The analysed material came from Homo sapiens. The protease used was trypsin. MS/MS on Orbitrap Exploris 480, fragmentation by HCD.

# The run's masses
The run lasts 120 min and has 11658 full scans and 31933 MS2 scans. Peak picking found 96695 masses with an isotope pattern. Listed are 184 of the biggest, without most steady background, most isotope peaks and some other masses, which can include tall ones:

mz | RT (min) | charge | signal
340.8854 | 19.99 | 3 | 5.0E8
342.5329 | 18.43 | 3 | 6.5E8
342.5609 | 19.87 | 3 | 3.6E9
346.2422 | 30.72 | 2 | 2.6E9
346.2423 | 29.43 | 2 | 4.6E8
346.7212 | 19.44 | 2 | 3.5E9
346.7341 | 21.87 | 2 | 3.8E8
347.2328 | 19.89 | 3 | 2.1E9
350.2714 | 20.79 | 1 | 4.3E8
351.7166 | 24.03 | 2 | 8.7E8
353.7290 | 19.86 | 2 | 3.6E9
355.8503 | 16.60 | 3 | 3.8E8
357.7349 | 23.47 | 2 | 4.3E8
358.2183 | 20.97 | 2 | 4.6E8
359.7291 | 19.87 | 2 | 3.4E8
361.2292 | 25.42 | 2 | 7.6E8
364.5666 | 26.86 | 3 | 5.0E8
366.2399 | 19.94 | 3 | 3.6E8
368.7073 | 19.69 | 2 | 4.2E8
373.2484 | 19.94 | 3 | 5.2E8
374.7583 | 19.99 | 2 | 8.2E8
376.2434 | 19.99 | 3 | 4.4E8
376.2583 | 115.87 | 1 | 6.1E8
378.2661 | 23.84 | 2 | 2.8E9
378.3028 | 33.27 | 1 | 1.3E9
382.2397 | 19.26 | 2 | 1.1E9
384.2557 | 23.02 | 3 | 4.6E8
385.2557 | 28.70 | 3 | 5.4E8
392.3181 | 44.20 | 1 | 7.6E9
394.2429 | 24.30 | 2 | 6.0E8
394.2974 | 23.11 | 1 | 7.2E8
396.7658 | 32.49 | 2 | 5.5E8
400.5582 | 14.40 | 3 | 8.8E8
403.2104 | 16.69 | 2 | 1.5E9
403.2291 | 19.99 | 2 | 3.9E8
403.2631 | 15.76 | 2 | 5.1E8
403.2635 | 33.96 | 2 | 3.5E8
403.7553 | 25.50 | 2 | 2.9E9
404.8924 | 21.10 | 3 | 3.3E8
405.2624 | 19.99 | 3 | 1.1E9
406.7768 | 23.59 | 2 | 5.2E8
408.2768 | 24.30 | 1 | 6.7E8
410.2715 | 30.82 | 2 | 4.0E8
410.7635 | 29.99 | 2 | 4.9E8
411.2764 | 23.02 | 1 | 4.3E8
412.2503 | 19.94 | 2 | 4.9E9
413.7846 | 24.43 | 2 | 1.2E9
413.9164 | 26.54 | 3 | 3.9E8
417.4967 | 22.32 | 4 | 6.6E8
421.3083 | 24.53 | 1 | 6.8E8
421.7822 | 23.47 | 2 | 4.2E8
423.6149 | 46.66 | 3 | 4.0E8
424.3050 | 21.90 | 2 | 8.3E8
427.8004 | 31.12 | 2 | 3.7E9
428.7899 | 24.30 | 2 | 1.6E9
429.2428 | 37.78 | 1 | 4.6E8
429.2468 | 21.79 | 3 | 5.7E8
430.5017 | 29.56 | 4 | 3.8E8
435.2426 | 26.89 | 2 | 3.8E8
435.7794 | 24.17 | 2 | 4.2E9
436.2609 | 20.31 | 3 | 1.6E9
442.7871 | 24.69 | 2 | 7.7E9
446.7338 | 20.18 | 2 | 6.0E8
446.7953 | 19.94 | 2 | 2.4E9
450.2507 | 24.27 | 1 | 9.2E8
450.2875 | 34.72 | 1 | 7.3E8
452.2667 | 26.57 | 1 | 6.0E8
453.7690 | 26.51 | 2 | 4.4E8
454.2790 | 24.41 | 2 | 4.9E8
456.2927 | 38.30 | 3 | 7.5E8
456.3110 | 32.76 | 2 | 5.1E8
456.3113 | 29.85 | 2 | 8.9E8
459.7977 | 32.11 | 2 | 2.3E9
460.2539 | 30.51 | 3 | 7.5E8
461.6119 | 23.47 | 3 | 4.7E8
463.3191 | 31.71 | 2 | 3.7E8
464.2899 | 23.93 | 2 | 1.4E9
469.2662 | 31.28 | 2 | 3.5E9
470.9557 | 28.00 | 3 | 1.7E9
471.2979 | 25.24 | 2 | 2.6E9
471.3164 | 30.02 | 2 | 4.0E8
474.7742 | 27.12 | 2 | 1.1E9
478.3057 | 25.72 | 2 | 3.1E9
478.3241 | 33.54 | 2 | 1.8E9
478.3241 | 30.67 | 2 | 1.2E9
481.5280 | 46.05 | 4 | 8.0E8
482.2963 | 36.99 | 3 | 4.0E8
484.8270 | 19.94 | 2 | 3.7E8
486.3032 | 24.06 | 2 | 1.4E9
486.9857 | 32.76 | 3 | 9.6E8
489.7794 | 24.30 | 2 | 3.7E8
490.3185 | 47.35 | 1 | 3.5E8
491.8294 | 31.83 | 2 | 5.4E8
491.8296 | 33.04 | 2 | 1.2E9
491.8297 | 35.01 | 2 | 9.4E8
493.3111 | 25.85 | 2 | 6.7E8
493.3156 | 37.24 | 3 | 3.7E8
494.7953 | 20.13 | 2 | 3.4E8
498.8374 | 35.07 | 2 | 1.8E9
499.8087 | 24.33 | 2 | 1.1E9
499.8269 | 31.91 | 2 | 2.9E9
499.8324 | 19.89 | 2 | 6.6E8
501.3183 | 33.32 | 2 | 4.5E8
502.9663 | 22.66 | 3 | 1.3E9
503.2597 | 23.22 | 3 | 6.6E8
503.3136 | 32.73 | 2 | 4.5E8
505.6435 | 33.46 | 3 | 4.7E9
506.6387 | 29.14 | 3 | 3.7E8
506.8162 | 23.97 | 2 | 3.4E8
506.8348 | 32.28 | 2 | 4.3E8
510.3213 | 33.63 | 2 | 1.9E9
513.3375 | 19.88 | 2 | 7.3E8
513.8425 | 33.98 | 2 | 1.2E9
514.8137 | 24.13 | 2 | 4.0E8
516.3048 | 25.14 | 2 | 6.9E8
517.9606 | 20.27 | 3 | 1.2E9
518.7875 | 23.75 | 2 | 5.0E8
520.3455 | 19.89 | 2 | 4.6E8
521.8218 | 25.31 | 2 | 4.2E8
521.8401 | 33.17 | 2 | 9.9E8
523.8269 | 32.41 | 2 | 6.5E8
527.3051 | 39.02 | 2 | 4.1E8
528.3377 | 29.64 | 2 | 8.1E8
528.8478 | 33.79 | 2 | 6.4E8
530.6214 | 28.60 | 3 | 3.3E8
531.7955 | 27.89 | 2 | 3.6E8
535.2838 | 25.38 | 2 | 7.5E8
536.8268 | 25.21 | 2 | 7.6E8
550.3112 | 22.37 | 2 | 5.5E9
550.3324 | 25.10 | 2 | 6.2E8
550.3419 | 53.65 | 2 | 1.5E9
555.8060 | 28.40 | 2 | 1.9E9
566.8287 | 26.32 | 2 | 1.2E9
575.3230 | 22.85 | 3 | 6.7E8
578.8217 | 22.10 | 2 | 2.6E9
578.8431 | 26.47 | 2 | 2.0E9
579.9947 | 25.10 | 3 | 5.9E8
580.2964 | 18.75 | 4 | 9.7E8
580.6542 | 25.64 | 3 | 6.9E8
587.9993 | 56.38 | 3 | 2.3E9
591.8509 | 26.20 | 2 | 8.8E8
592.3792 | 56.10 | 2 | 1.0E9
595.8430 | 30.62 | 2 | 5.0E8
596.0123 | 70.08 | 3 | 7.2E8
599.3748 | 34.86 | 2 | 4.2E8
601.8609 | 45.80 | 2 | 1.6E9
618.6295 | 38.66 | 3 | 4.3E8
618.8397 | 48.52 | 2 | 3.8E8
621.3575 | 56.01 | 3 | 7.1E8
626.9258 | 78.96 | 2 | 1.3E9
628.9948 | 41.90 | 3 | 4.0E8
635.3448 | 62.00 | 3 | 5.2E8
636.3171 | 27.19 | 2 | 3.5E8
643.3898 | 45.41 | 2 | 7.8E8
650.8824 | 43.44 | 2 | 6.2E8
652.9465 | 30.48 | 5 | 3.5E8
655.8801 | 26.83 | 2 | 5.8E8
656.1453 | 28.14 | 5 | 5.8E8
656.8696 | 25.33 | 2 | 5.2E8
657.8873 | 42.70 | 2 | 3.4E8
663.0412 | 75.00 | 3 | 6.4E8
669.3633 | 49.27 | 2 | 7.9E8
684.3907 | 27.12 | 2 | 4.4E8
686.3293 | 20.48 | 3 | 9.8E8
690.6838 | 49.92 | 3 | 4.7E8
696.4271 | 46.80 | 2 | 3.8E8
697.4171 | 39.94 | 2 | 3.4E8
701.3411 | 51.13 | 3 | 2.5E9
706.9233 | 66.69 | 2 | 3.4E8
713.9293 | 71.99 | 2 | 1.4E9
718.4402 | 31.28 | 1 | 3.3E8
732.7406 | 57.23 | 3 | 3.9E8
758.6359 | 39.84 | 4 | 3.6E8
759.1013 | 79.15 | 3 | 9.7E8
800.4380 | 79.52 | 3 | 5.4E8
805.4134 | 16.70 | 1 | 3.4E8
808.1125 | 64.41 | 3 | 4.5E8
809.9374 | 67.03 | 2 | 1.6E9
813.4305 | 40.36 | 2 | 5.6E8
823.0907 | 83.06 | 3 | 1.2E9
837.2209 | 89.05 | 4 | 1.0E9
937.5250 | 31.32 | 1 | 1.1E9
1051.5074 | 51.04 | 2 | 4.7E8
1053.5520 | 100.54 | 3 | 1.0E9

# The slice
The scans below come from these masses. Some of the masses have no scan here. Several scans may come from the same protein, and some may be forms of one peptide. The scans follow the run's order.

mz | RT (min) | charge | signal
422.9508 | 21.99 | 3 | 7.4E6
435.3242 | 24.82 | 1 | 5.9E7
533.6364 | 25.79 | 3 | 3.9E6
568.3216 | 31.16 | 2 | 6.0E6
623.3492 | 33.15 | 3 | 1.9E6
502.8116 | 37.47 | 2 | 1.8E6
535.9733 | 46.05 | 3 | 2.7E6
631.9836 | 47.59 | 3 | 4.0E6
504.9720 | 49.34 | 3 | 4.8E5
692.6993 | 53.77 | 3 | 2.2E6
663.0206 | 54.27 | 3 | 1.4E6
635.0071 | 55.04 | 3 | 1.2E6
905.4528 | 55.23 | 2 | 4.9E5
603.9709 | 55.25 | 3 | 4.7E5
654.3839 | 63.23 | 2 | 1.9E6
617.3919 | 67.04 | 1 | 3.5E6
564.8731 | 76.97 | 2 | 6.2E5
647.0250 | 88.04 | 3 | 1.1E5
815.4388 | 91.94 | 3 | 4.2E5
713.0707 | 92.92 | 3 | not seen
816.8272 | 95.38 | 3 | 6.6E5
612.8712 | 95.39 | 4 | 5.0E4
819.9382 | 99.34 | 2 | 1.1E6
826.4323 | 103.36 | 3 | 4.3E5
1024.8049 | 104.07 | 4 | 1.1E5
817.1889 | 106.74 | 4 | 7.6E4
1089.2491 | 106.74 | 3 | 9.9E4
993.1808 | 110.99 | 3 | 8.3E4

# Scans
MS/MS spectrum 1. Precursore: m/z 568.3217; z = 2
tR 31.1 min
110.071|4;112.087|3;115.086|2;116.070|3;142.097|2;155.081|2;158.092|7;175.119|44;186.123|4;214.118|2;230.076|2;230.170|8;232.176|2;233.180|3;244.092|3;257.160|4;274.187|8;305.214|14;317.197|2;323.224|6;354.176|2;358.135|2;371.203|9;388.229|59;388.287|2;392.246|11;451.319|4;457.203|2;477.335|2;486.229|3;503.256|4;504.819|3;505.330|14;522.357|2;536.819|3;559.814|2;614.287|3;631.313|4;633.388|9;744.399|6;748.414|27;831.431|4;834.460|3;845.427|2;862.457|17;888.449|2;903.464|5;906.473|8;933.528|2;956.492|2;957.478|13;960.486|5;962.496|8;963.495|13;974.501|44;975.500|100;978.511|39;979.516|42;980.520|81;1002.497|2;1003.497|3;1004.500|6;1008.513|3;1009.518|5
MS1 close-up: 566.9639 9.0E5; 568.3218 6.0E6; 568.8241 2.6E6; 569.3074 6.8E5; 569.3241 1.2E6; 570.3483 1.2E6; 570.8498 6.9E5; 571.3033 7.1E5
Fragment matches:
175.119 y1
274.187 y2
388.229 y3
503.256 y4
631.313 y5
744.399 y6
392.246 b1
505.330 b2
633.388 b3
748.414 b4
862.457 b5
158.092 y1-17
257.160 y2-17
371.203 y3-17
486.229 y4-17
614.287 y5-17
845.427 b5-17
477.335 a2
834.460 a5
559.814 precursor-17^2
358.135 int. QN(+0.98)N
457.203 int. QN(+0.98)NV
112.087 imm R-17
305.214 cleaved tag
What it could be:
1. (+304.21)-SIQN(+0.98)NVR | 0.99
Source protein: Inter-alpha-trypsin inhibitor heavy chain H4 (ITIH4, Q14624)

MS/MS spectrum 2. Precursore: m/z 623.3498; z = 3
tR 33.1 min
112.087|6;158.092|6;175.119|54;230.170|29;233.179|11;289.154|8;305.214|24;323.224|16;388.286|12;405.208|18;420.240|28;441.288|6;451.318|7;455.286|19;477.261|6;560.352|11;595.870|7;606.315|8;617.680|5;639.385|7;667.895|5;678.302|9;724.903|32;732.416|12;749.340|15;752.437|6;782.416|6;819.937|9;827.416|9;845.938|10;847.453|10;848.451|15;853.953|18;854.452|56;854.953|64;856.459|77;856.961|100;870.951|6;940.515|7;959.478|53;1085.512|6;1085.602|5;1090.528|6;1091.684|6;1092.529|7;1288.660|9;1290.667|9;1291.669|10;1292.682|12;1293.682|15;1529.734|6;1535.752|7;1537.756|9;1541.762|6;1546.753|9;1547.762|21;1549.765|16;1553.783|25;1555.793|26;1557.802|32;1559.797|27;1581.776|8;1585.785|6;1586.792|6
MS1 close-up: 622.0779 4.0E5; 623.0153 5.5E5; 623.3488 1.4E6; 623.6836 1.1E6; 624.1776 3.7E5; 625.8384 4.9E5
Fragment matches:
175.119 y1
405.208 y3
678.302 y6
749.340 y7
959.478 y9
724.903 y11^2
420.240 b1
477.261 b2
455.286 b3^2
560.352 b5^2
595.870 b6^2
639.385 b7^2
667.895 b8^2
732.416 b9^2
158.092 y1-17
617.680 precursor-17^3
112.087 imm R-17
305.214 cleaved tag
What it could be:
1. (+304.21)-DGK(+304.21)PIASGETER | 0.99
Source protein: Hemicentin-1 (HMCN1, Q96RW7)

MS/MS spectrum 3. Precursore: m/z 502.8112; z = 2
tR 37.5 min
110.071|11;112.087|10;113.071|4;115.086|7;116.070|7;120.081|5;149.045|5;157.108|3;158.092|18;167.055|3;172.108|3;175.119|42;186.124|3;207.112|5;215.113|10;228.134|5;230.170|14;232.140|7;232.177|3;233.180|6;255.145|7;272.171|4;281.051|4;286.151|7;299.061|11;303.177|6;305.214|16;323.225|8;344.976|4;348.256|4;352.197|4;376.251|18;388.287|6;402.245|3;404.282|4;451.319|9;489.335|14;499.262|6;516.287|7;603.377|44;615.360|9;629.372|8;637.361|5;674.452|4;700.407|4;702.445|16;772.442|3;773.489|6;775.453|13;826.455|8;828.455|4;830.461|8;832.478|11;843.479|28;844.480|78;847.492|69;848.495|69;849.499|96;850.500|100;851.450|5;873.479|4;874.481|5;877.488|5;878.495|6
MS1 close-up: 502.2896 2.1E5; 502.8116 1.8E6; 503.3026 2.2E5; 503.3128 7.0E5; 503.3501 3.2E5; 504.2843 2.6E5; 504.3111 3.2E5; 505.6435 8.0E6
Fragment matches:
175.119 y1
232.140 y2
303.177 y3
402.245 y4
516.287 y5
629.372 y6
376.251 b1
489.335 b2
603.377 b3
702.445 b4
773.489 b5
157.108 y1-18
158.092 y1-17
215.113 y2-17
286.151 y3-17
499.262 y5-17
348.256 a1
674.452 a4
228.134 int. VAG
112.087 imm R-17
305.214 cleaved tag
What it could be:
1. (+304.21)-AINVAGR | 0.99
Source protein: Hemicentin-1 (HMCN1, Q96RW7)

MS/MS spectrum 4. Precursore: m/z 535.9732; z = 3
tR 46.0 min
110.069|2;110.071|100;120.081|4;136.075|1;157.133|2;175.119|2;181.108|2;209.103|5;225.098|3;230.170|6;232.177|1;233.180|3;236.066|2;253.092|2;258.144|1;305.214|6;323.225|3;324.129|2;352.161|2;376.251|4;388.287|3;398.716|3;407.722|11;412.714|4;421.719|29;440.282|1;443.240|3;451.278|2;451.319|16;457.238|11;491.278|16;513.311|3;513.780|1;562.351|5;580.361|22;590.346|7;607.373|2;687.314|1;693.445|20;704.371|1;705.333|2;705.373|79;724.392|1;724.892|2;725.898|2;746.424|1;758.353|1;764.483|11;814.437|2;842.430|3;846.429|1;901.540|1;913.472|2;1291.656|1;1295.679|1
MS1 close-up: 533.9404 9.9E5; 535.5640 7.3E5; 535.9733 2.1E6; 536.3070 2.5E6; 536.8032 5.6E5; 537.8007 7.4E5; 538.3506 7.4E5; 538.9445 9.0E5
Fragment matches:
451.319 y1
580.361 y2
693.445 y3
764.483 y4
901.540 y5
451.278 y5^2
376.251 b1
491.278 b2
590.346 b3
705.373 b4
842.430 b5
421.719 b5^2
913.472 b6
457.238 b6^2
513.780 b7^2
412.714 b5-18^2
562.351 a3
814.437 a5
181.108 int. HA-28
209.103 int. HA
225.098 int. DH-28
253.092 int. DH
324.129 int. DHA
352.161 int. VDH
110.071 imm H
305.214 cleaved tag
What it could be:
1. (+304.21)-ADVDHAIEK(+304.21) | 0.99
Source protein: Interstitial collagenase (MMP1, P03956)

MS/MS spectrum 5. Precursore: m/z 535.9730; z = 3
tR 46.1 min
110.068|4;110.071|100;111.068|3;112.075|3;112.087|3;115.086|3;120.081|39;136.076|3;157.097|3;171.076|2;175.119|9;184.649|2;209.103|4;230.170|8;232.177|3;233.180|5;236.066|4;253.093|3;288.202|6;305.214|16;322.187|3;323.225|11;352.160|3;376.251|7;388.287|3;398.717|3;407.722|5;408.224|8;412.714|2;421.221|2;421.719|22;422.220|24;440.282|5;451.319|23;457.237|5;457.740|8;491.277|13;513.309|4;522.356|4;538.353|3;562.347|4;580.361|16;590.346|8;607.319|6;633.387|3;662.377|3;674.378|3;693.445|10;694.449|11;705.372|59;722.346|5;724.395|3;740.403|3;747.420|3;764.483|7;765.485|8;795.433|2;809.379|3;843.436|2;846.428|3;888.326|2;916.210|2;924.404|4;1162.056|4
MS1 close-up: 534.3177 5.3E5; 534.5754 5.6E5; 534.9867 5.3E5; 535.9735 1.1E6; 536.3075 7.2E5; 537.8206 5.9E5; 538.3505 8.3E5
The same precursor as scan 4 and at about the same time. Shared peaks include scan 4's b3, b4, b5^2, b6^2, y1, y2, y3 and y4.
Fragment matches:
451.319 y1
580.361 y2
693.445 y3
764.483 y4
376.251 b1
491.277 b2
590.346 b3
705.372 b4
421.719 b5^2
457.237 b6^2
607.319 y8-17^2
412.714 b5-18^2
562.347 a3
209.103 int. HA
253.093 int. DH
322.187 int. HAI
352.160 int. VDH
110.071 imm H
305.214 cleaved tag
422.220 b5^2 13C
What it could be:
1. (+304.21)-ADVDHAIEK(+304.21) | 0.99
Source protein: Interstitial collagenase (MMP1, P03956)

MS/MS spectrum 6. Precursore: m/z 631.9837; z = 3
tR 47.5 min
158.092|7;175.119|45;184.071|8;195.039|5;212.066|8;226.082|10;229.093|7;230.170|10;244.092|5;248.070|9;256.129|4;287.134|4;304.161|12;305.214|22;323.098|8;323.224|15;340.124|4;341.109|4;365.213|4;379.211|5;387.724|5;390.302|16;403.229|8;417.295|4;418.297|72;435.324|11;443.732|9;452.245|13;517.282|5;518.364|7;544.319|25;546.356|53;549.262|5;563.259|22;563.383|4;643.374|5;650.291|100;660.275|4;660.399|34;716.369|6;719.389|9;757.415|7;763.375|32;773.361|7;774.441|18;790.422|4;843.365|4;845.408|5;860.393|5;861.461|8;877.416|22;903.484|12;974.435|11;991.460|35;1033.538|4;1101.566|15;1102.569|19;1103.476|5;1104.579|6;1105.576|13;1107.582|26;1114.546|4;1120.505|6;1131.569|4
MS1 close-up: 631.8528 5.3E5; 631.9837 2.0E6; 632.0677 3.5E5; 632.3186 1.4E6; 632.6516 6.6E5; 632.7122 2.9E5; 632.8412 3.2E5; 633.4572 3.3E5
Fragment matches:
175.119 y1
304.161 y2
403.229 y3
563.259 y4
650.291 y5
763.375 y6
877.416 y7
991.460 y8
1120.505 y9
418.297 b1
546.356 b2
660.399 b3
774.441 b4
903.484 b5
1131.569 b7
158.092 y1-17
287.134 y2-17
860.393 y7-17
974.435 y8-17
1103.476 y9-17
643.374 b3-17
757.415 b4-17
1114.546 b7-17
390.302 a1
518.364 a2
226.082 int. NE-18
229.093 int. NN
244.092 int. NE
248.070 int. SC(+57.02)
305.214 cleaved tag
What it could be:
1. (+304.21)-LQNNENNISC(+57.02)VER | 0.99
Source protein: Complement factor H-related protein 1 (CFHR1, Q03591) (or a close relative)

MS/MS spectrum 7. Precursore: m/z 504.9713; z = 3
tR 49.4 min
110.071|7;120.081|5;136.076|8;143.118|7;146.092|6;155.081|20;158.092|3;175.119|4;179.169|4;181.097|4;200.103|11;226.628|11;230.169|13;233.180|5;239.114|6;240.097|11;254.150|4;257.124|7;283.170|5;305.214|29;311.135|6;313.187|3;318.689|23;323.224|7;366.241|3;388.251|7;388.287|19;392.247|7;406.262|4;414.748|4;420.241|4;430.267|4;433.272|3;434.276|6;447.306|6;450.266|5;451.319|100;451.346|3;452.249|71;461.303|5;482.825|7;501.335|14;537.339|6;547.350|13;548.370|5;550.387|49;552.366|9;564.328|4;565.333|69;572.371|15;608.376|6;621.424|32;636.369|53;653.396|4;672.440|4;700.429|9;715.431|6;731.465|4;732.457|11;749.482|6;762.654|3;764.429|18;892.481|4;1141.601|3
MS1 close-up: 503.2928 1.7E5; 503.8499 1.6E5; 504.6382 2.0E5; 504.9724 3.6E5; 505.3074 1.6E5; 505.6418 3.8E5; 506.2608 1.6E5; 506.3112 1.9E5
Fragment matches:
451.319 y1
550.387 y2
621.424 y3
749.482 y4
452.249 b1
565.333 b2
636.369 b3
764.429 b4
892.481 b5
732.457 y4-17
501.335 b2-64
572.371 b3-64
700.429 b4-64
537.339 a2
608.376 a3
200.103 int. AQ
257.124 int. QQ
313.187 int. LAQ
305.214 cleaved tag
What it could be:
1. (+304.21)-M(+15.99)LAQQAVK(+304.21) | 0.99
Source protein: Dolichyl-diphosphooligosaccharide--protein glycosyltransferase subunit 2 (RPN2, P04844)

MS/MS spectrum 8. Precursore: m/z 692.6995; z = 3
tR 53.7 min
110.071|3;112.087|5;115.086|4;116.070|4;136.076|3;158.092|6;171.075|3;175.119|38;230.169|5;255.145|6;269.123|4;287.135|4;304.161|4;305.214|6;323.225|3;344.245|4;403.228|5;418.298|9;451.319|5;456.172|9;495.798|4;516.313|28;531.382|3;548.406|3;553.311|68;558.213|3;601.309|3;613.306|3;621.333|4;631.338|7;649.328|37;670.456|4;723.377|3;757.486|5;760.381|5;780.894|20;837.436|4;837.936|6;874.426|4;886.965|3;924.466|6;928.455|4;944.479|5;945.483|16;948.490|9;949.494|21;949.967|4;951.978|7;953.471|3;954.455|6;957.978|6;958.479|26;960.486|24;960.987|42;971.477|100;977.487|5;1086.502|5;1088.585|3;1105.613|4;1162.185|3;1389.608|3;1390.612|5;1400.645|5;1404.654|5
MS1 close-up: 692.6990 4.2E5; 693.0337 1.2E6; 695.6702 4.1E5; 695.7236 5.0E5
Fragment matches:
175.119 y1
304.161 y2
403.228 y3
516.313 y4
631.338 y5
760.381 y6
874.426 y7
971.477 y8
1086.502 y9
1389.608 y12
418.298 b1
531.382 b2
344.245 b3^2
495.798 b6^2
1105.613 b7
553.311 b7^2
723.377 b10^2
780.894 b11^2
837.436 b12^2
886.965 b13^2
158.092 y1-17
287.135 y2-17
953.471 y8-18
954.455 y8-17
670.456 b3-17
757.486 b4-17
1088.585 b7-17
456.172 int. EDPN
112.087 imm R-17
305.214 cleaved tag
837.936 b12^2 13C
1390.612 y12 13C
What it could be:
1. (+304.21)-IIRSSEDPNEDIVER | 0.99
Source protein: Immunoglobulin J chain (JCHAIN, P01591)

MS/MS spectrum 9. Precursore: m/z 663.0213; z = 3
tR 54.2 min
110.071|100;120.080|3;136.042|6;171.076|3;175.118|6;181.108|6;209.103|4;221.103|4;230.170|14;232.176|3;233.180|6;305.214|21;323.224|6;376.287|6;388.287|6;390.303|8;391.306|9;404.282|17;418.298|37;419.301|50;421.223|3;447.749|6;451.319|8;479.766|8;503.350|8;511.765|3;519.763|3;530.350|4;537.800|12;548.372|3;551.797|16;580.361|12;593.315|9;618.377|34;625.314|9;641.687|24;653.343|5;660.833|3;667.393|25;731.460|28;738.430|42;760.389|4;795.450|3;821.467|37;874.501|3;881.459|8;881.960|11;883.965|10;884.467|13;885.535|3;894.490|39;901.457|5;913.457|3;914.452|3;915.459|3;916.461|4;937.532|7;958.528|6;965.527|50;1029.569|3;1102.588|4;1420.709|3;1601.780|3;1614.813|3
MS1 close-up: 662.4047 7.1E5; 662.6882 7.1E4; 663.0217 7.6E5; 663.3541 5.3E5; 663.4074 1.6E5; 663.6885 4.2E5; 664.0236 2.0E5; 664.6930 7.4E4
Fragment matches:
580.361 y2
667.393 y3
738.430 y4
511.765 y6^2
404.282 b1
503.350 b2
618.377 b3
731.460 b4
894.490 b5
965.527 b6
1102.588 b7
551.797 b7^2
625.314 b8^2
660.833 b9^2
821.467 y5-64
958.528 y6-64
479.766 y6-64^2
1029.569 y7-64
1420.709 y10-64
376.287 a1
937.532 a6
641.687 precursor-64^3
181.108 int. AH-28
209.103 int. AH
110.071 imm H
305.214 cleaved tag
What it could be:
1. (+304.21)-VVDLM(+31.99)AHM(+15.99)ASK(+304.21)E | 0.90
Source protein: Glyceraldehyde-3-phosphate dehydrogenase (GAPDH, P04406)

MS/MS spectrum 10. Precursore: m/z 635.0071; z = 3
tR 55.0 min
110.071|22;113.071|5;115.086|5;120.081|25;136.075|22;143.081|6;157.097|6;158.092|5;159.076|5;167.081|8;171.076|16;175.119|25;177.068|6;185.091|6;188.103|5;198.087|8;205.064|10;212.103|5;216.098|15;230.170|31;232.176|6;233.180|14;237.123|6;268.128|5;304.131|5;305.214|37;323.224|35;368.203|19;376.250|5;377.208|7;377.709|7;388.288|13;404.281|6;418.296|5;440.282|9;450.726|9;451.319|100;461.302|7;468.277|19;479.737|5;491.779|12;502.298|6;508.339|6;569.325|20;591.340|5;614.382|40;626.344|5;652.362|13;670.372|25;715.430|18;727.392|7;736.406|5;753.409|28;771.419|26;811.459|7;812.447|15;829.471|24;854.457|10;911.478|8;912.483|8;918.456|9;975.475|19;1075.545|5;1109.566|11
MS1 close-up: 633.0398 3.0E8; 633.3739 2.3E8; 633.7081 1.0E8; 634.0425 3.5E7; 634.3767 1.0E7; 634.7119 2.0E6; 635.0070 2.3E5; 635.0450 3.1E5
Fragment matches:
451.319 y1
614.382 y2
715.430 y3
829.471 y4
468.277 b1
569.325 b2
670.372 b3
771.419 b4
918.456 b5
975.475 b6
811.459 y4-18
812.447 y4-17
652.362 b3-18
753.409 b4-18
854.457 b5-64
911.478 b6-64
440.282 a1
157.097 int. GV
177.068 int. M(+15.99)G-28
188.103 int. NT-28
198.087 int. NT-18
205.064 int. M(+15.99)G
216.098 int. NT
304.131 int. M(+15.99)GV
136.075 imm Y
305.214 cleaved tag
912.483 b6-64 13C
What it could be:
1. (+304.21)-YTTTM(+15.99)GVNTYK(+304.21) | 0.99
Source protein: Complement C1r subcomponent (C1R, P00736)

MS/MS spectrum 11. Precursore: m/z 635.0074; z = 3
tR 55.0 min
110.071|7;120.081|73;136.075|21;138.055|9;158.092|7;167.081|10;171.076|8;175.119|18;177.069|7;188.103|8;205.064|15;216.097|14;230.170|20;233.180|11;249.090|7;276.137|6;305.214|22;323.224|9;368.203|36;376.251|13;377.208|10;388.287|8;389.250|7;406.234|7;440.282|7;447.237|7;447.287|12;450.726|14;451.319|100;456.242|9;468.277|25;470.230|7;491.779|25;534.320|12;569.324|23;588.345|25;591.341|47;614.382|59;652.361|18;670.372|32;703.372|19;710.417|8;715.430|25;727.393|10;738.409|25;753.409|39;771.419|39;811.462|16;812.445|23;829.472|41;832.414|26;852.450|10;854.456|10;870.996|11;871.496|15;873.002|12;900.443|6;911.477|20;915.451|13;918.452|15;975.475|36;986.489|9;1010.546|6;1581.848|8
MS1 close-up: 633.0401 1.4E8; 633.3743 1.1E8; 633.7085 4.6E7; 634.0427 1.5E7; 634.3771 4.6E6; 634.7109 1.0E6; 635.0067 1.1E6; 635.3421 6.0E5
The same precursor as scan 10 and at about the same time. Recurring here: that scan's b3, b4, b5, b6, y1, y2, y3 and y4.
Fragment matches:
451.319 y1
614.382 y2
715.430 y3
829.472 y4
468.277 b1
569.324 b2
670.372 b3
771.419 b4
918.452 b5
975.475 b6
811.462 y4-18
812.445 y4-17
406.234 y4-18^2
652.361 b3-18
753.409 b4-18
854.456 b5-64
900.443 b5-18
911.477 b6-64
1010.546 b7-64
440.282 a1
177.069 int. M(+15.99)G-28
188.103 int. NT-28
205.064 int. M(+15.99)G
216.097 int. NT
249.090 int. TM(+15.99)
136.075 imm Y
305.214 cleaved tag
What it could be:
1. (+304.21)-YTTTM(+15.99)GVNTYK(+304.21) | 0.99
Source protein: Complement C1r subcomponent (C1R, P00736)

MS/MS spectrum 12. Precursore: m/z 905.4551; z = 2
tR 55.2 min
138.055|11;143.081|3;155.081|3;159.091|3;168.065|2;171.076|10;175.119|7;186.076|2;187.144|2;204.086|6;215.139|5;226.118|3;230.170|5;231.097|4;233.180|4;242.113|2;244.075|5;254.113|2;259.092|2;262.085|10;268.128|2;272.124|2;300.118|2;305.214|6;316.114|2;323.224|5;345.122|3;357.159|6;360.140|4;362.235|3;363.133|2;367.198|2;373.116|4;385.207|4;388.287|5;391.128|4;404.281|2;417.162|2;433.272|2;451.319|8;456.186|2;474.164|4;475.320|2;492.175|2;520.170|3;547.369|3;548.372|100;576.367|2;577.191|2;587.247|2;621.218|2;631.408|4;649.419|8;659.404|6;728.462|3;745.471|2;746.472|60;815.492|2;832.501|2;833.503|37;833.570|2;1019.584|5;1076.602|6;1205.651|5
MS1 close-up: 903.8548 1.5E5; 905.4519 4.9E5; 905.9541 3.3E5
Fragment matches:
451.319 y1
548.372 y2
649.419 y3
746.472 y4
833.503 y5
1019.584 y6
1076.602 y7
1205.651 y8
215.139 b2
631.408 y3-18
728.462 y4-18
815.492 y5-18
357.159 b3-18
587.247 b5-18
187.144 a2
231.097 int. TE
244.075 int. TC(+57.02)-18
259.092 int. EE
262.085 int. TC(+57.02)
316.114 int. EEG
345.122 int. TC(+57.02)T-18
360.140 int. TEE
363.133 int. TC(+57.02)T
373.116 int. C(+57.02)TE-18
391.128 int. C(+57.02)TE
417.162 int. TEEG
492.175 int. TC(+57.02)TE
520.170 int. C(+57.02)TEE
159.091 imm W
305.214 cleaved tag
What it could be:
1. ITC(+57.02)TEEGWSPTPK(+304.21) | 0.99
Source protein: Complement factor H-related protein 1 (CFHR1, Q03591) (or a close relative)

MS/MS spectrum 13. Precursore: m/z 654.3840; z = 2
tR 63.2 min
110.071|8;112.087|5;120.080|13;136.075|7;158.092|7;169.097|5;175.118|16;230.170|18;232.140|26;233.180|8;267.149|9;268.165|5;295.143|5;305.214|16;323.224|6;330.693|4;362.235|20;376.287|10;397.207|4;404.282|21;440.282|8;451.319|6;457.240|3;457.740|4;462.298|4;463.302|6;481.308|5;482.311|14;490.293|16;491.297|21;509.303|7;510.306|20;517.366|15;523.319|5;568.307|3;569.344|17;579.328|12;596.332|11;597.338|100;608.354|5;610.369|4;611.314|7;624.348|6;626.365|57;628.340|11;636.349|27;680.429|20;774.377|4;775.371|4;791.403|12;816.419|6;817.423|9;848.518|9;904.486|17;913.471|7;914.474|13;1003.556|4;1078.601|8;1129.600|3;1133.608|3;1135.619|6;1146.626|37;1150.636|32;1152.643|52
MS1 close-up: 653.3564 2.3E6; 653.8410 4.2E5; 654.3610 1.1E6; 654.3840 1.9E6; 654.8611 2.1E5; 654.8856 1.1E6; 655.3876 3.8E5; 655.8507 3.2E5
Fragment matches:
175.118 y1
232.140 y2
628.340 y6
791.403 y7
904.486 y8
404.282 b1
517.366 b2
680.429 b3
848.518 b5
158.092 y1-17
611.314 y6-17
774.377 y7-17
376.287 a1
268.165 int. PAV
397.207 int. PAVE
112.087 imm R-17
136.075 imm Y
305.214 cleaved tag
What it could be:
1. (+304.21)-VIYPAVEGR | 0.99
Source protein: 5'-nucleotidase (NT5E, P21589)

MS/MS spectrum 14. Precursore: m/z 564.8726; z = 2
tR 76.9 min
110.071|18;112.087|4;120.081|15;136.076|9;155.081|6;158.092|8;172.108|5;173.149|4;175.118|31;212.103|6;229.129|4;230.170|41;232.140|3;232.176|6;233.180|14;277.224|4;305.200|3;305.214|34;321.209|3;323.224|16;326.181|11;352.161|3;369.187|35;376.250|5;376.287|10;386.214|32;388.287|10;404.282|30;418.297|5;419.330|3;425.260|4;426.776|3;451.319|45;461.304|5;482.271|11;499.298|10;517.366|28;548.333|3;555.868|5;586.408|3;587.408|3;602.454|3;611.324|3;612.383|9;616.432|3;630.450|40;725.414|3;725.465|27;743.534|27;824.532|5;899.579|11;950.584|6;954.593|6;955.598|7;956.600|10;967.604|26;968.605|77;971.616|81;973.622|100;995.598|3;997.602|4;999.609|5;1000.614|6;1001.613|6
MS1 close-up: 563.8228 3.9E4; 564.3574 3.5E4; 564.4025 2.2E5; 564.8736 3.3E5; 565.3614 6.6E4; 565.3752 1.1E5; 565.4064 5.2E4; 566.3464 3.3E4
Fragment matches:
175.118 y1
232.140 y2
386.214 y4
499.298 y5
612.383 y6
725.465 y7
404.282 b1
517.366 b2
630.450 b3
743.534 b4
158.092 y1-17
369.187 y4-17
482.271 y5-17
376.287 a1
602.454 a3
555.868 precursor-18^2
212.103 int. PGG
112.087 imm R-17
305.214 cleaved tag
What it could be:
1. (+304.21)-VLILPGGR | 0.90
Source protein: Hemicentin-1 (HMCN1, Q96RW7)

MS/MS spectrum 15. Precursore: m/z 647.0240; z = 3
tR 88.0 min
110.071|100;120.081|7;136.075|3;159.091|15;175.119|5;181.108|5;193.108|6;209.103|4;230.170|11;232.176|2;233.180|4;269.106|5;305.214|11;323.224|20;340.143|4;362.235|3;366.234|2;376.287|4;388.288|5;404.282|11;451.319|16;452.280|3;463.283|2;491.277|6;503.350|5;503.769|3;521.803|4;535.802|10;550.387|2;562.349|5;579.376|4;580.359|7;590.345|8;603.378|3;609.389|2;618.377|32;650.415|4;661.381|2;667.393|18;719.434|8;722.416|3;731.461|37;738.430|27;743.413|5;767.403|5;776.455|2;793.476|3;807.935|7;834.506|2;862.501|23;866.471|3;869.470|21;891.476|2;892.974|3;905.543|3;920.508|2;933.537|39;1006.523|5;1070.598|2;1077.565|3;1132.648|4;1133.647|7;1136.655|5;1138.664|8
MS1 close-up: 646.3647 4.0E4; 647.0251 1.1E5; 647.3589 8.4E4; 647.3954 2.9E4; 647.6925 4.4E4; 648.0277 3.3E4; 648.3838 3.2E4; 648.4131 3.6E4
Compared with scan 9, this peptide measures about 47.99 Da lighter. Recurring here: scan 9's b1, b2, b3, b4, y2, y3 and y4.
Fragment matches:
580.359 y2
667.393 y3
738.430 y4
869.470 y5
1006.523 y6
503.769 y6^2
1077.565 y7
404.282 b1
503.350 b2
618.377 b3
731.461 b4
862.501 b5
933.537 b6
1070.598 b7
535.802 b7^2
562.349 y2-18
376.287 a1
834.506 a5
905.543 a6
181.108 int. AH-28
209.103 int. AH
269.106 int. HM
340.143 int. MAH
722.416 int. MASK(+304.21)
110.071 imm H
305.214 cleaved tag
What it could be:
1. (+304.21)-VVDLMAHMASK(+304.21)E | 0.99
Source protein: Glyceraldehyde-3-phosphate dehydrogenase (GAPDH, P04406)

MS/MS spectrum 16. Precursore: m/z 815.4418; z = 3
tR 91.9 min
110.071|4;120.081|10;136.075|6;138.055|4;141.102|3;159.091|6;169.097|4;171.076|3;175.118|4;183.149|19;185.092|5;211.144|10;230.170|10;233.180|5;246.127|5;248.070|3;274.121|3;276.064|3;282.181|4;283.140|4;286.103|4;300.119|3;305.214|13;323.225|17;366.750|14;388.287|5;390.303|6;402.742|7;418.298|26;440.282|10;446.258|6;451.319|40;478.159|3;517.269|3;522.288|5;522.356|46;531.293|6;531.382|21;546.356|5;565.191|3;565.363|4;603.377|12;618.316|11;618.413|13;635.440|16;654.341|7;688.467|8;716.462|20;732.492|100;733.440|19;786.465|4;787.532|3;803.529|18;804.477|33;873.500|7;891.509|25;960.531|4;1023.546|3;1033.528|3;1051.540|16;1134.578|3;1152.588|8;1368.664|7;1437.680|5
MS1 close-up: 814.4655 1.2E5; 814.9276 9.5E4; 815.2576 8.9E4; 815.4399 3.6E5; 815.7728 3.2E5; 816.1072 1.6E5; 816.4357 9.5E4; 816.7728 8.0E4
Fragment matches:
451.319 y1
522.356 y2
635.440 y3
732.492 y4
366.750 y4^2
803.529 y5
418.298 b1
531.382 b2
618.413 b3
733.440 b4
804.477 b5
891.509 b6
1051.540 b7
1152.588 b8
786.465 b5-18
873.500 b6-18
1033.528 b7-18
1134.578 b8-18
390.303 a1
1023.546 a7
141.102 int. AP-28
169.097 int. AP
183.149 int. PL-28
211.144 int. PL
246.127 int. C(+57.02)L-28
248.070 int. SC(+57.02)
274.121 int. C(+57.02)L
282.181 int. LAP
305.214 cleaved tag
What it could be:
1. (+304.21)-IISN(+0.98)ASC(+57.02)TTNC(+57.02)LAPLAK(+304.21) isolated at M+1 | 0.75
2. (+304.21)-IISN(+0.98)ASC(+57.02)TTN(+0.98)C(+57.02)LAPLAK(+304.21) | 0.15
A deamidated peptide is hard to tell from a heavier isotope of the unmodified one.
Source protein: Glyceraldehyde-3-phosphate dehydrogenase (GAPDH, P04406)

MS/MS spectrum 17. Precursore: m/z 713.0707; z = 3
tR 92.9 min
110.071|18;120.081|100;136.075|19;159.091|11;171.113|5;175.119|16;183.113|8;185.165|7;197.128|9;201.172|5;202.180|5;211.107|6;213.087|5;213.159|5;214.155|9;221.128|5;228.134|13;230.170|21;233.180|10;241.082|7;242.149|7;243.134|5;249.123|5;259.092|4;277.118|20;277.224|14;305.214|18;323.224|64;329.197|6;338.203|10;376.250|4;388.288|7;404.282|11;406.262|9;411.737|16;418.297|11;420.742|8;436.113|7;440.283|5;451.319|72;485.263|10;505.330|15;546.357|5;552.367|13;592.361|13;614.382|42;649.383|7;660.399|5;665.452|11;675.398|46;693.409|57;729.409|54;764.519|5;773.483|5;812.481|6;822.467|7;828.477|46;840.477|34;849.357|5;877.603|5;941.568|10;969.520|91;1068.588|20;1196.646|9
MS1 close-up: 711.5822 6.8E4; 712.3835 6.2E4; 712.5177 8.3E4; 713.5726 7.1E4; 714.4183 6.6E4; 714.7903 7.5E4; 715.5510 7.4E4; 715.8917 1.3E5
Fragment matches:
451.319 y1
614.382 y2
729.409 y3
828.477 y4
941.568 y5
406.262 b1
505.330 b2
592.361 b3
693.409 b4
840.477 b5
969.520 b6
1068.588 b7
1196.646 b8
675.398 b4-18
822.467 b5-18
812.481 a5
185.165 int. IV-28
213.159 int. IV
214.155 int. QI-28
221.128 int. TF-28
228.134 int. VQ
242.149 int. QI
249.123 int. TF
277.118 int. FE
440.283 int. VQIV
120.081 imm F
136.075 imm Y
305.214 cleaved tag
What it could be:
1. (+304.21)-TVSTFEVQIVDYK(+304.21) | 0.99
Source protein: EGF domain-specific O-linked N-acetylglucosamine transferase (EOGT, Q5NDL2)

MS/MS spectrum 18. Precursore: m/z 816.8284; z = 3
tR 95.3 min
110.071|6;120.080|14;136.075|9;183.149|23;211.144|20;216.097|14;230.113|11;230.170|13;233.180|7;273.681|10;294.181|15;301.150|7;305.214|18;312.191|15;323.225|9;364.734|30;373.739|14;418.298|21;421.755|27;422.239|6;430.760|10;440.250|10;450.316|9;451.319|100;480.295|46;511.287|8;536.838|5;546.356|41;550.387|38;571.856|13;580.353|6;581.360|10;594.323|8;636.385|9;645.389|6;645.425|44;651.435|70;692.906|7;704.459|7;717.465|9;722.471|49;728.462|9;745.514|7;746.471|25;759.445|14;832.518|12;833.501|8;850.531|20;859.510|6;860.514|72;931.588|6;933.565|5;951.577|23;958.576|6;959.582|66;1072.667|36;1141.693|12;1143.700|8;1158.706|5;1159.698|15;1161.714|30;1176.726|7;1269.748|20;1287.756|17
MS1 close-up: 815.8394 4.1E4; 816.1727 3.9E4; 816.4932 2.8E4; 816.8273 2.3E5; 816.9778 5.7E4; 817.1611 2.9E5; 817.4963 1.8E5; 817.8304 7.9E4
Fragment matches:
451.319 y1
550.387 y2
651.435 y3
722.471 y4
850.531 y5
951.577 y6
1161.714 y8
581.360 y8^2
645.389 y9^2
418.298 b1
546.356 b2
645.425 b3
746.471 b4
860.514 b5
959.582 b6
1072.667 b7
1159.698 b8
1287.756 b9
704.459 y4-18
832.518 y5-18
833.501 y5-17
933.565 y6-18
1143.700 y8-18
636.385 y9-18^2
728.462 b4-18
1141.693 b8-18
1269.748 b9-18
931.588 a6
183.149 int. PL-28
211.144 int. PL
216.097 int. TN
230.113 int. TQ
294.181 int. PLT-18
301.150 int. TQA
312.191 int. PLT
440.250 int. QPLT
511.287 int. PLTQA
305.214 cleaved tag
What it could be:
1. (+304.21)-LQVTNVLSQPLTQATVK(+304.21) | 0.99
Source protein: Dolichyl-diphosphooligosaccharide--protein glycosyltransferase subunit 2 (RPN2, P04844)

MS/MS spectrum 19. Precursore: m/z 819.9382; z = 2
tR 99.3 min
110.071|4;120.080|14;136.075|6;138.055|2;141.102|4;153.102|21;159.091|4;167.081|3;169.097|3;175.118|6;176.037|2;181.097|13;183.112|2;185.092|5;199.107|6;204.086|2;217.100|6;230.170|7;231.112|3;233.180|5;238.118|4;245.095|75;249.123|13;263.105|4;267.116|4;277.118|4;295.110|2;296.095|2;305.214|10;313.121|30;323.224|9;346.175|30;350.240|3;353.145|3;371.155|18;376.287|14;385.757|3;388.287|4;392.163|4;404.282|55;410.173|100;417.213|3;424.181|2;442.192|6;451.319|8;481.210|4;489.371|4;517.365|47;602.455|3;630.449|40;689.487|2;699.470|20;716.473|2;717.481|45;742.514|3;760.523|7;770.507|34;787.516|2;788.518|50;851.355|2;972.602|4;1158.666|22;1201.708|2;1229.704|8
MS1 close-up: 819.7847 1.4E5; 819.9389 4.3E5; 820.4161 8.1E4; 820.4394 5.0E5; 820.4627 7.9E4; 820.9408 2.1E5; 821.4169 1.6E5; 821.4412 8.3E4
Fragment matches:
313.121 y2
410.173 y3
481.210 y4
851.355 y8
404.282 b1
517.365 b2
630.449 b3
717.481 b4
788.518 b5
972.602 b7
1158.666 b9
1229.704 b10
249.123 y2-64
295.110 y2-18
346.175 y3-64
392.163 y3-18
417.213 y4-64
699.470 b4-18
770.507 b5-18
376.287 a1
489.371 a2
602.455 a3
689.487 a4
760.523 a5
1201.708 a10
141.102 int. AP-28
167.081 int. PS-18
169.097 int. AP
185.092 int. PS
217.100 int. PM(+15.99)-28
245.095 int. PM(+15.99)
371.155 int. PSAD
442.192 int. PSADA
120.080 imm F
305.214 cleaved tag
What it could be:
1. (+304.21)-VIISAPSADAPM(+15.99)F | 0.99
Source protein: Glyceraldehyde-3-phosphate dehydrogenase (GAPDH, P04406)

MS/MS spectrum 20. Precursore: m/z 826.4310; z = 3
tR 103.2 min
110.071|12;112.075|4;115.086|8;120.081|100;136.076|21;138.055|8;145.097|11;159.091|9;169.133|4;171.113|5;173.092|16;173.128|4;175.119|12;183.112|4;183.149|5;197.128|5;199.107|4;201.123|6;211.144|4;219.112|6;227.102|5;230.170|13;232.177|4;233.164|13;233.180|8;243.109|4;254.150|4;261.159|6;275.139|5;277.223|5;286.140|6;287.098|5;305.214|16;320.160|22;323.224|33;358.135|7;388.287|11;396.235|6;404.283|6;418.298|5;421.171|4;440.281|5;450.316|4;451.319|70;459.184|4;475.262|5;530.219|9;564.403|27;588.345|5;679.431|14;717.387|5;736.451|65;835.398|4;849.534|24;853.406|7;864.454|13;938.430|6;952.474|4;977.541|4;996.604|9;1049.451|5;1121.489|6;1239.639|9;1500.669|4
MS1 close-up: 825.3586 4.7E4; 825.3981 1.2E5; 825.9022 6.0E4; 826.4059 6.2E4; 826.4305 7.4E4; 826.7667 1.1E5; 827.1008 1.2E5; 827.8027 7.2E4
Fragment matches:
451.319 y1
564.403 y2
679.431 y3
736.451 y4
849.534 y5
996.604 y6
173.092 b2
320.160 b3
853.406 b8
952.474 b9
835.398 b8-18
145.097 a2
171.113 int. AV
173.128 int. IS-28
183.112 int. IS-18
201.123 int. IS
219.112 int. AF
233.164 int. FI-28
243.109 int. GNA
261.159 int. FI
286.140 int. IGD
287.098 int. DGN
358.135 int. ADGN
421.171 int. SDFA
120.081 imm F
305.214 cleaved tag
What it could be:
1. TAFISDFAVTADGNAFIGDIK(+304.21) | 0.99
Source protein: Inter-alpha-trypsin inhibitor heavy chain H1 (ITIH1, P19827)

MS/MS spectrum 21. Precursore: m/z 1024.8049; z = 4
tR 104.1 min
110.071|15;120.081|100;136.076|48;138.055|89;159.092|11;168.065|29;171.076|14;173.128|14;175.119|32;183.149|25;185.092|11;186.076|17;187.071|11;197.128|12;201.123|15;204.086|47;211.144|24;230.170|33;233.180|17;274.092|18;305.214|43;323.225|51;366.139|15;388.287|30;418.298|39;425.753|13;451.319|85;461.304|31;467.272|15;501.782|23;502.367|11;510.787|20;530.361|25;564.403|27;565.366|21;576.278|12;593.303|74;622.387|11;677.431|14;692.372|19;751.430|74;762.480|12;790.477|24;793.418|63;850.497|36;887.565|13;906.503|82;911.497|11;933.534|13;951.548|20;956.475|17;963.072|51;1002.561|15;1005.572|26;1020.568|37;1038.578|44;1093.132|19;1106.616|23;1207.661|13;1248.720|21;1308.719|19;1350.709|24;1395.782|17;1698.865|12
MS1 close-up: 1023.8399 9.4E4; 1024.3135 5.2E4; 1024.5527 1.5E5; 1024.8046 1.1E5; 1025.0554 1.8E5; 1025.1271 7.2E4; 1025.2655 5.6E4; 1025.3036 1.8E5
Fragment matches:
175.119 y1
593.303 y5
692.372 y6
793.418 y7
906.503 y8
1005.572 y9
1106.616 y10
1207.661 y11
1308.719 y12
1698.865 y15
1350.709 y21^2
418.298 b1
565.366 b2
622.387 b3
751.430 b4
850.497 b5
951.548 b6
1038.578 b7
1248.720 b9
1395.782 b10
963.072 b12^2
1093.132 b14^2
576.278 y5-17
933.534 b6-18
1020.568 b7-18
173.128 int. VT-28
183.149 int. PL-28
185.092 int. SP
187.071 int. GE
197.128 int. VP
201.123 int. VT
211.144 int. PL
502.367 int. PK(+304.21)-28
530.361 int. PK(+304.21)
677.431 int. FPK(+304.21)
790.477 int. PK(+304.21)PY
887.565 int. PLFPK(+304.21)
1002.561 int. PK(+304.21)PYPN(+0.98)
120.081 imm F
136.076 imm Y
305.214 cleaved tag
What it could be:
1. (+304.21)-LFGEVTSPLFPK(+304.21)PYPN(+0.98)NFETTTVITVPTGYR isolated at M+1 | 0.70
2. (+304.21)-LFGEVTSPLFPK(+304.21)PYPNN(+0.98)FETTTVITVPTGYR isolated at M+1 | 0.15
Source protein: Complement C1r subcomponent (C1R, P00736)

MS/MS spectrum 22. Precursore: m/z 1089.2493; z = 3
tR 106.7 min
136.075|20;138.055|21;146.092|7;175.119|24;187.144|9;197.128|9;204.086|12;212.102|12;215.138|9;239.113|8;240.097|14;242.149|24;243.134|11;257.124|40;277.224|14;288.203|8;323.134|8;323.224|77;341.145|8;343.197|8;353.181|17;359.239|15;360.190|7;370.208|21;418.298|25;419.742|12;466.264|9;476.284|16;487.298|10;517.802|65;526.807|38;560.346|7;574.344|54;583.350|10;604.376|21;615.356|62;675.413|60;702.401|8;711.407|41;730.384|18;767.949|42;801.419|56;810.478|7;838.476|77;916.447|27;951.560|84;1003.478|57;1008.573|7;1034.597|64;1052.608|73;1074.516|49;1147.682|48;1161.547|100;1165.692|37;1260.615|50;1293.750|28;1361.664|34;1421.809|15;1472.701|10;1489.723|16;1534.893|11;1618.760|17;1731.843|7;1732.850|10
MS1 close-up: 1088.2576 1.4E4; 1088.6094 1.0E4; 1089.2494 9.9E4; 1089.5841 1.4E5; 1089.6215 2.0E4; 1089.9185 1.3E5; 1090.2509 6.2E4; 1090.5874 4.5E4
Fragment matches:
175.119 y1
288.203 y2
359.239 y3
487.298 y4
615.356 y5
730.384 y6
801.419 y7
916.447 y8
1003.478 y9
1074.516 y10
1161.547 y11
1260.615 y12
1361.664 y13
1489.723 y14
1618.760 y15
1731.843 y16
418.298 b1
604.376 b2
675.413 b3
838.476 b4
951.560 b5
1052.608 b6
1165.692 b7
1293.750 b8
1421.809 b9
1534.893 b10
1472.701 y14-17
1034.597 b6-18
1147.682 b7-18
810.478 a4
187.144 int. LT-28
197.128 int. LT-18
215.138 int. LT
242.149 int. IQ
243.134 int. LE
257.124 int. QQ
343.197 int. TIQ
370.208 int. IQQ
136.075 imm Y
1732.850 y16 13C
What it could be:
1. (+304.21)-LWAYLTIQQLLEQTVSASDADQQALR | 0.99
Source protein: Inter-alpha-trypsin inhibitor heavy chain H4 (ITIH4, Q14624)

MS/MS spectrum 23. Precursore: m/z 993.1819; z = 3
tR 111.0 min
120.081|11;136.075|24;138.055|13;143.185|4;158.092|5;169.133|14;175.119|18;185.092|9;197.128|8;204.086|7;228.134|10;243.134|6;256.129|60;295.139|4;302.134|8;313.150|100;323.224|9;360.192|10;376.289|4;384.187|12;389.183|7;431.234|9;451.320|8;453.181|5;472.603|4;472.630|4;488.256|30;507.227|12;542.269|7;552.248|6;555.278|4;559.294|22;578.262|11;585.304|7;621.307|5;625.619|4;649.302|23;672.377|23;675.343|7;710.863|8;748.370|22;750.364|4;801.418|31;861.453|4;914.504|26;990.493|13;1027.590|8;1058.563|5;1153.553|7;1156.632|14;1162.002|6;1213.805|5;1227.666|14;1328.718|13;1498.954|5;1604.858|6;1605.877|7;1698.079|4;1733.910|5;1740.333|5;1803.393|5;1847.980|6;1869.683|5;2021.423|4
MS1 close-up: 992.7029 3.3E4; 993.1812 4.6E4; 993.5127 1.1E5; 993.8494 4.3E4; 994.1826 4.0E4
Fragment matches: -
What it could be: unknown

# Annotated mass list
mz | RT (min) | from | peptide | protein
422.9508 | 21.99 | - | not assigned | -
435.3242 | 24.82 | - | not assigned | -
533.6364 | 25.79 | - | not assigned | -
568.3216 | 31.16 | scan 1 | (+304.21)-SIQN(+0.98)NVR | ITIH4
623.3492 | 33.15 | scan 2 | (+304.21)-DGK(+304.21)PIASGETER | HMCN1
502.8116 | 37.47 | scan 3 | (+304.21)-AINVAGR | HMCN1
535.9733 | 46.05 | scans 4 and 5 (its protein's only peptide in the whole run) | (+304.21)-ADVDHAIEK(+304.21) | MMP1 (rests on one peptide)
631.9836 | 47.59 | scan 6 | (+304.21)-LQNNENNISC(+57.02)VER | CFHR1 (or a close relative)
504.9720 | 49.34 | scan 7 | (+304.21)-M(+15.99)LAQQAVK(+304.21) | RPN2
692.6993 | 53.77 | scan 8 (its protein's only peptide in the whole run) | (+304.21)-IIRSSEDPNEDIVER | JCHAIN (rests on one peptide)
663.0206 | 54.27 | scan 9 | (+304.21)-VVDLM(+31.99)AHM(+15.99)ASK(+304.21)E | GAPDH
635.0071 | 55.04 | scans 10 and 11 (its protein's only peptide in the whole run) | (+304.21)-YTTTM(+15.99)GVNTYK(+304.21) | C1R (rests on one peptide)
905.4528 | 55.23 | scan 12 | ITC(+57.02)TEEGWSPTPK(+304.21) | CFHR1 (or a close relative)
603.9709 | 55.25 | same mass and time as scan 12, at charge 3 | ITC(+57.02)TEEGWSPTPK(+304.21) | CFHR1 (or a close relative)
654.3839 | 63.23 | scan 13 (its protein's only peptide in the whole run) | (+304.21)-VIYPAVEGR | NT5E (rests on one peptide)
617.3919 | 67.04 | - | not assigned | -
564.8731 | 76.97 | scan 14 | (+304.21)-VLILPGGR | HMCN1
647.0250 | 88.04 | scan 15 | (+304.21)-VVDLMAHMASK(+304.21)E | GAPDH
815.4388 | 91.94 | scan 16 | (+304.21)-IISN(+0.98)ASC(+57.02)TTNC(+57.02)LAPLAK(+304.21) isolated at M+1 (uncertain) | GAPDH
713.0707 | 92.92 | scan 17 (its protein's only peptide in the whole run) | (+304.21)-TVSTFEVQIVDYK(+304.21) | EOGT (rests on one peptide)
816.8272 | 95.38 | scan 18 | (+304.21)-LQVTNVLSQPLTQATVK(+304.21) | RPN2
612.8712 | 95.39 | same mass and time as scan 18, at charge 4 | (+304.21)-LQVTNVLSQPLTQATVK(+304.21) | RPN2
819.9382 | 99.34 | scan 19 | (+304.21)-VIISAPSADAPM(+15.99)F | GAPDH
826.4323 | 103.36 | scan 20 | TAFISDFAVTADGNAFIGDIK(+304.21) | ITIH1
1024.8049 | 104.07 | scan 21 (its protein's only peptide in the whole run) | (+304.21)-LFGEVTSPLFPK(+304.21)PYPN(+0.98)NFETTTVITVPTGYR isolated at M+1 (uncertain) | C1R (rests on one peptide)
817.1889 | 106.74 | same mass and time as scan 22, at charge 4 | (+304.21)-LWAYLTIQQLLEQTVSASDADQQALR | ITIH4
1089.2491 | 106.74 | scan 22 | (+304.21)-LWAYLTIQQLLEQTVSASDADQQALR | ITIH4
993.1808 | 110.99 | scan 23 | not assigned | -

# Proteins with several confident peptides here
- Scans 1 and 22: 2 peptides of Inter-alpha-trypsin inhibitor heavy chain H4 (ITIH4, Q14624). These scans cover residues 397-403 and 547-572 of its 930 residues.
- Scans 2, 3 and 14: 3 peptides of Hemicentin-1 (HMCN1, Q96RW7). These scans cover residues 2824-2831, 3132-3138 and 3283-3294 of its 5635 residues.
- Scans 6 and 12: 2 peptides of Complement factor H-related protein 1 (CFHR1, Q03591). These scans cover residues 70-82 and 120-132 of its 330 residues. Each could also come from a close relative.
- Scans 7 and 18: 2 peptides of Dolichyl-diphosphooligosaccharide--protein glycosyltransferase subunit 2 (RPN2, P04844). These scans cover residues 290-306 and 620-627 of its 631 residues.
- Scans 9, 15, 16 and 19: 3 peptides of Glyceraldehyde-3-phosphate dehydrogenase (GAPDH, P04406). These scans cover residues 119-131, 146-162 and 324-335 of its 335 residues.
- Scans 10, 11 and 21: 2 peptides of Complement C1r subcomponent (C1R, P00736). These scans cover residues 25-55 and 389-399 of its 705 residues.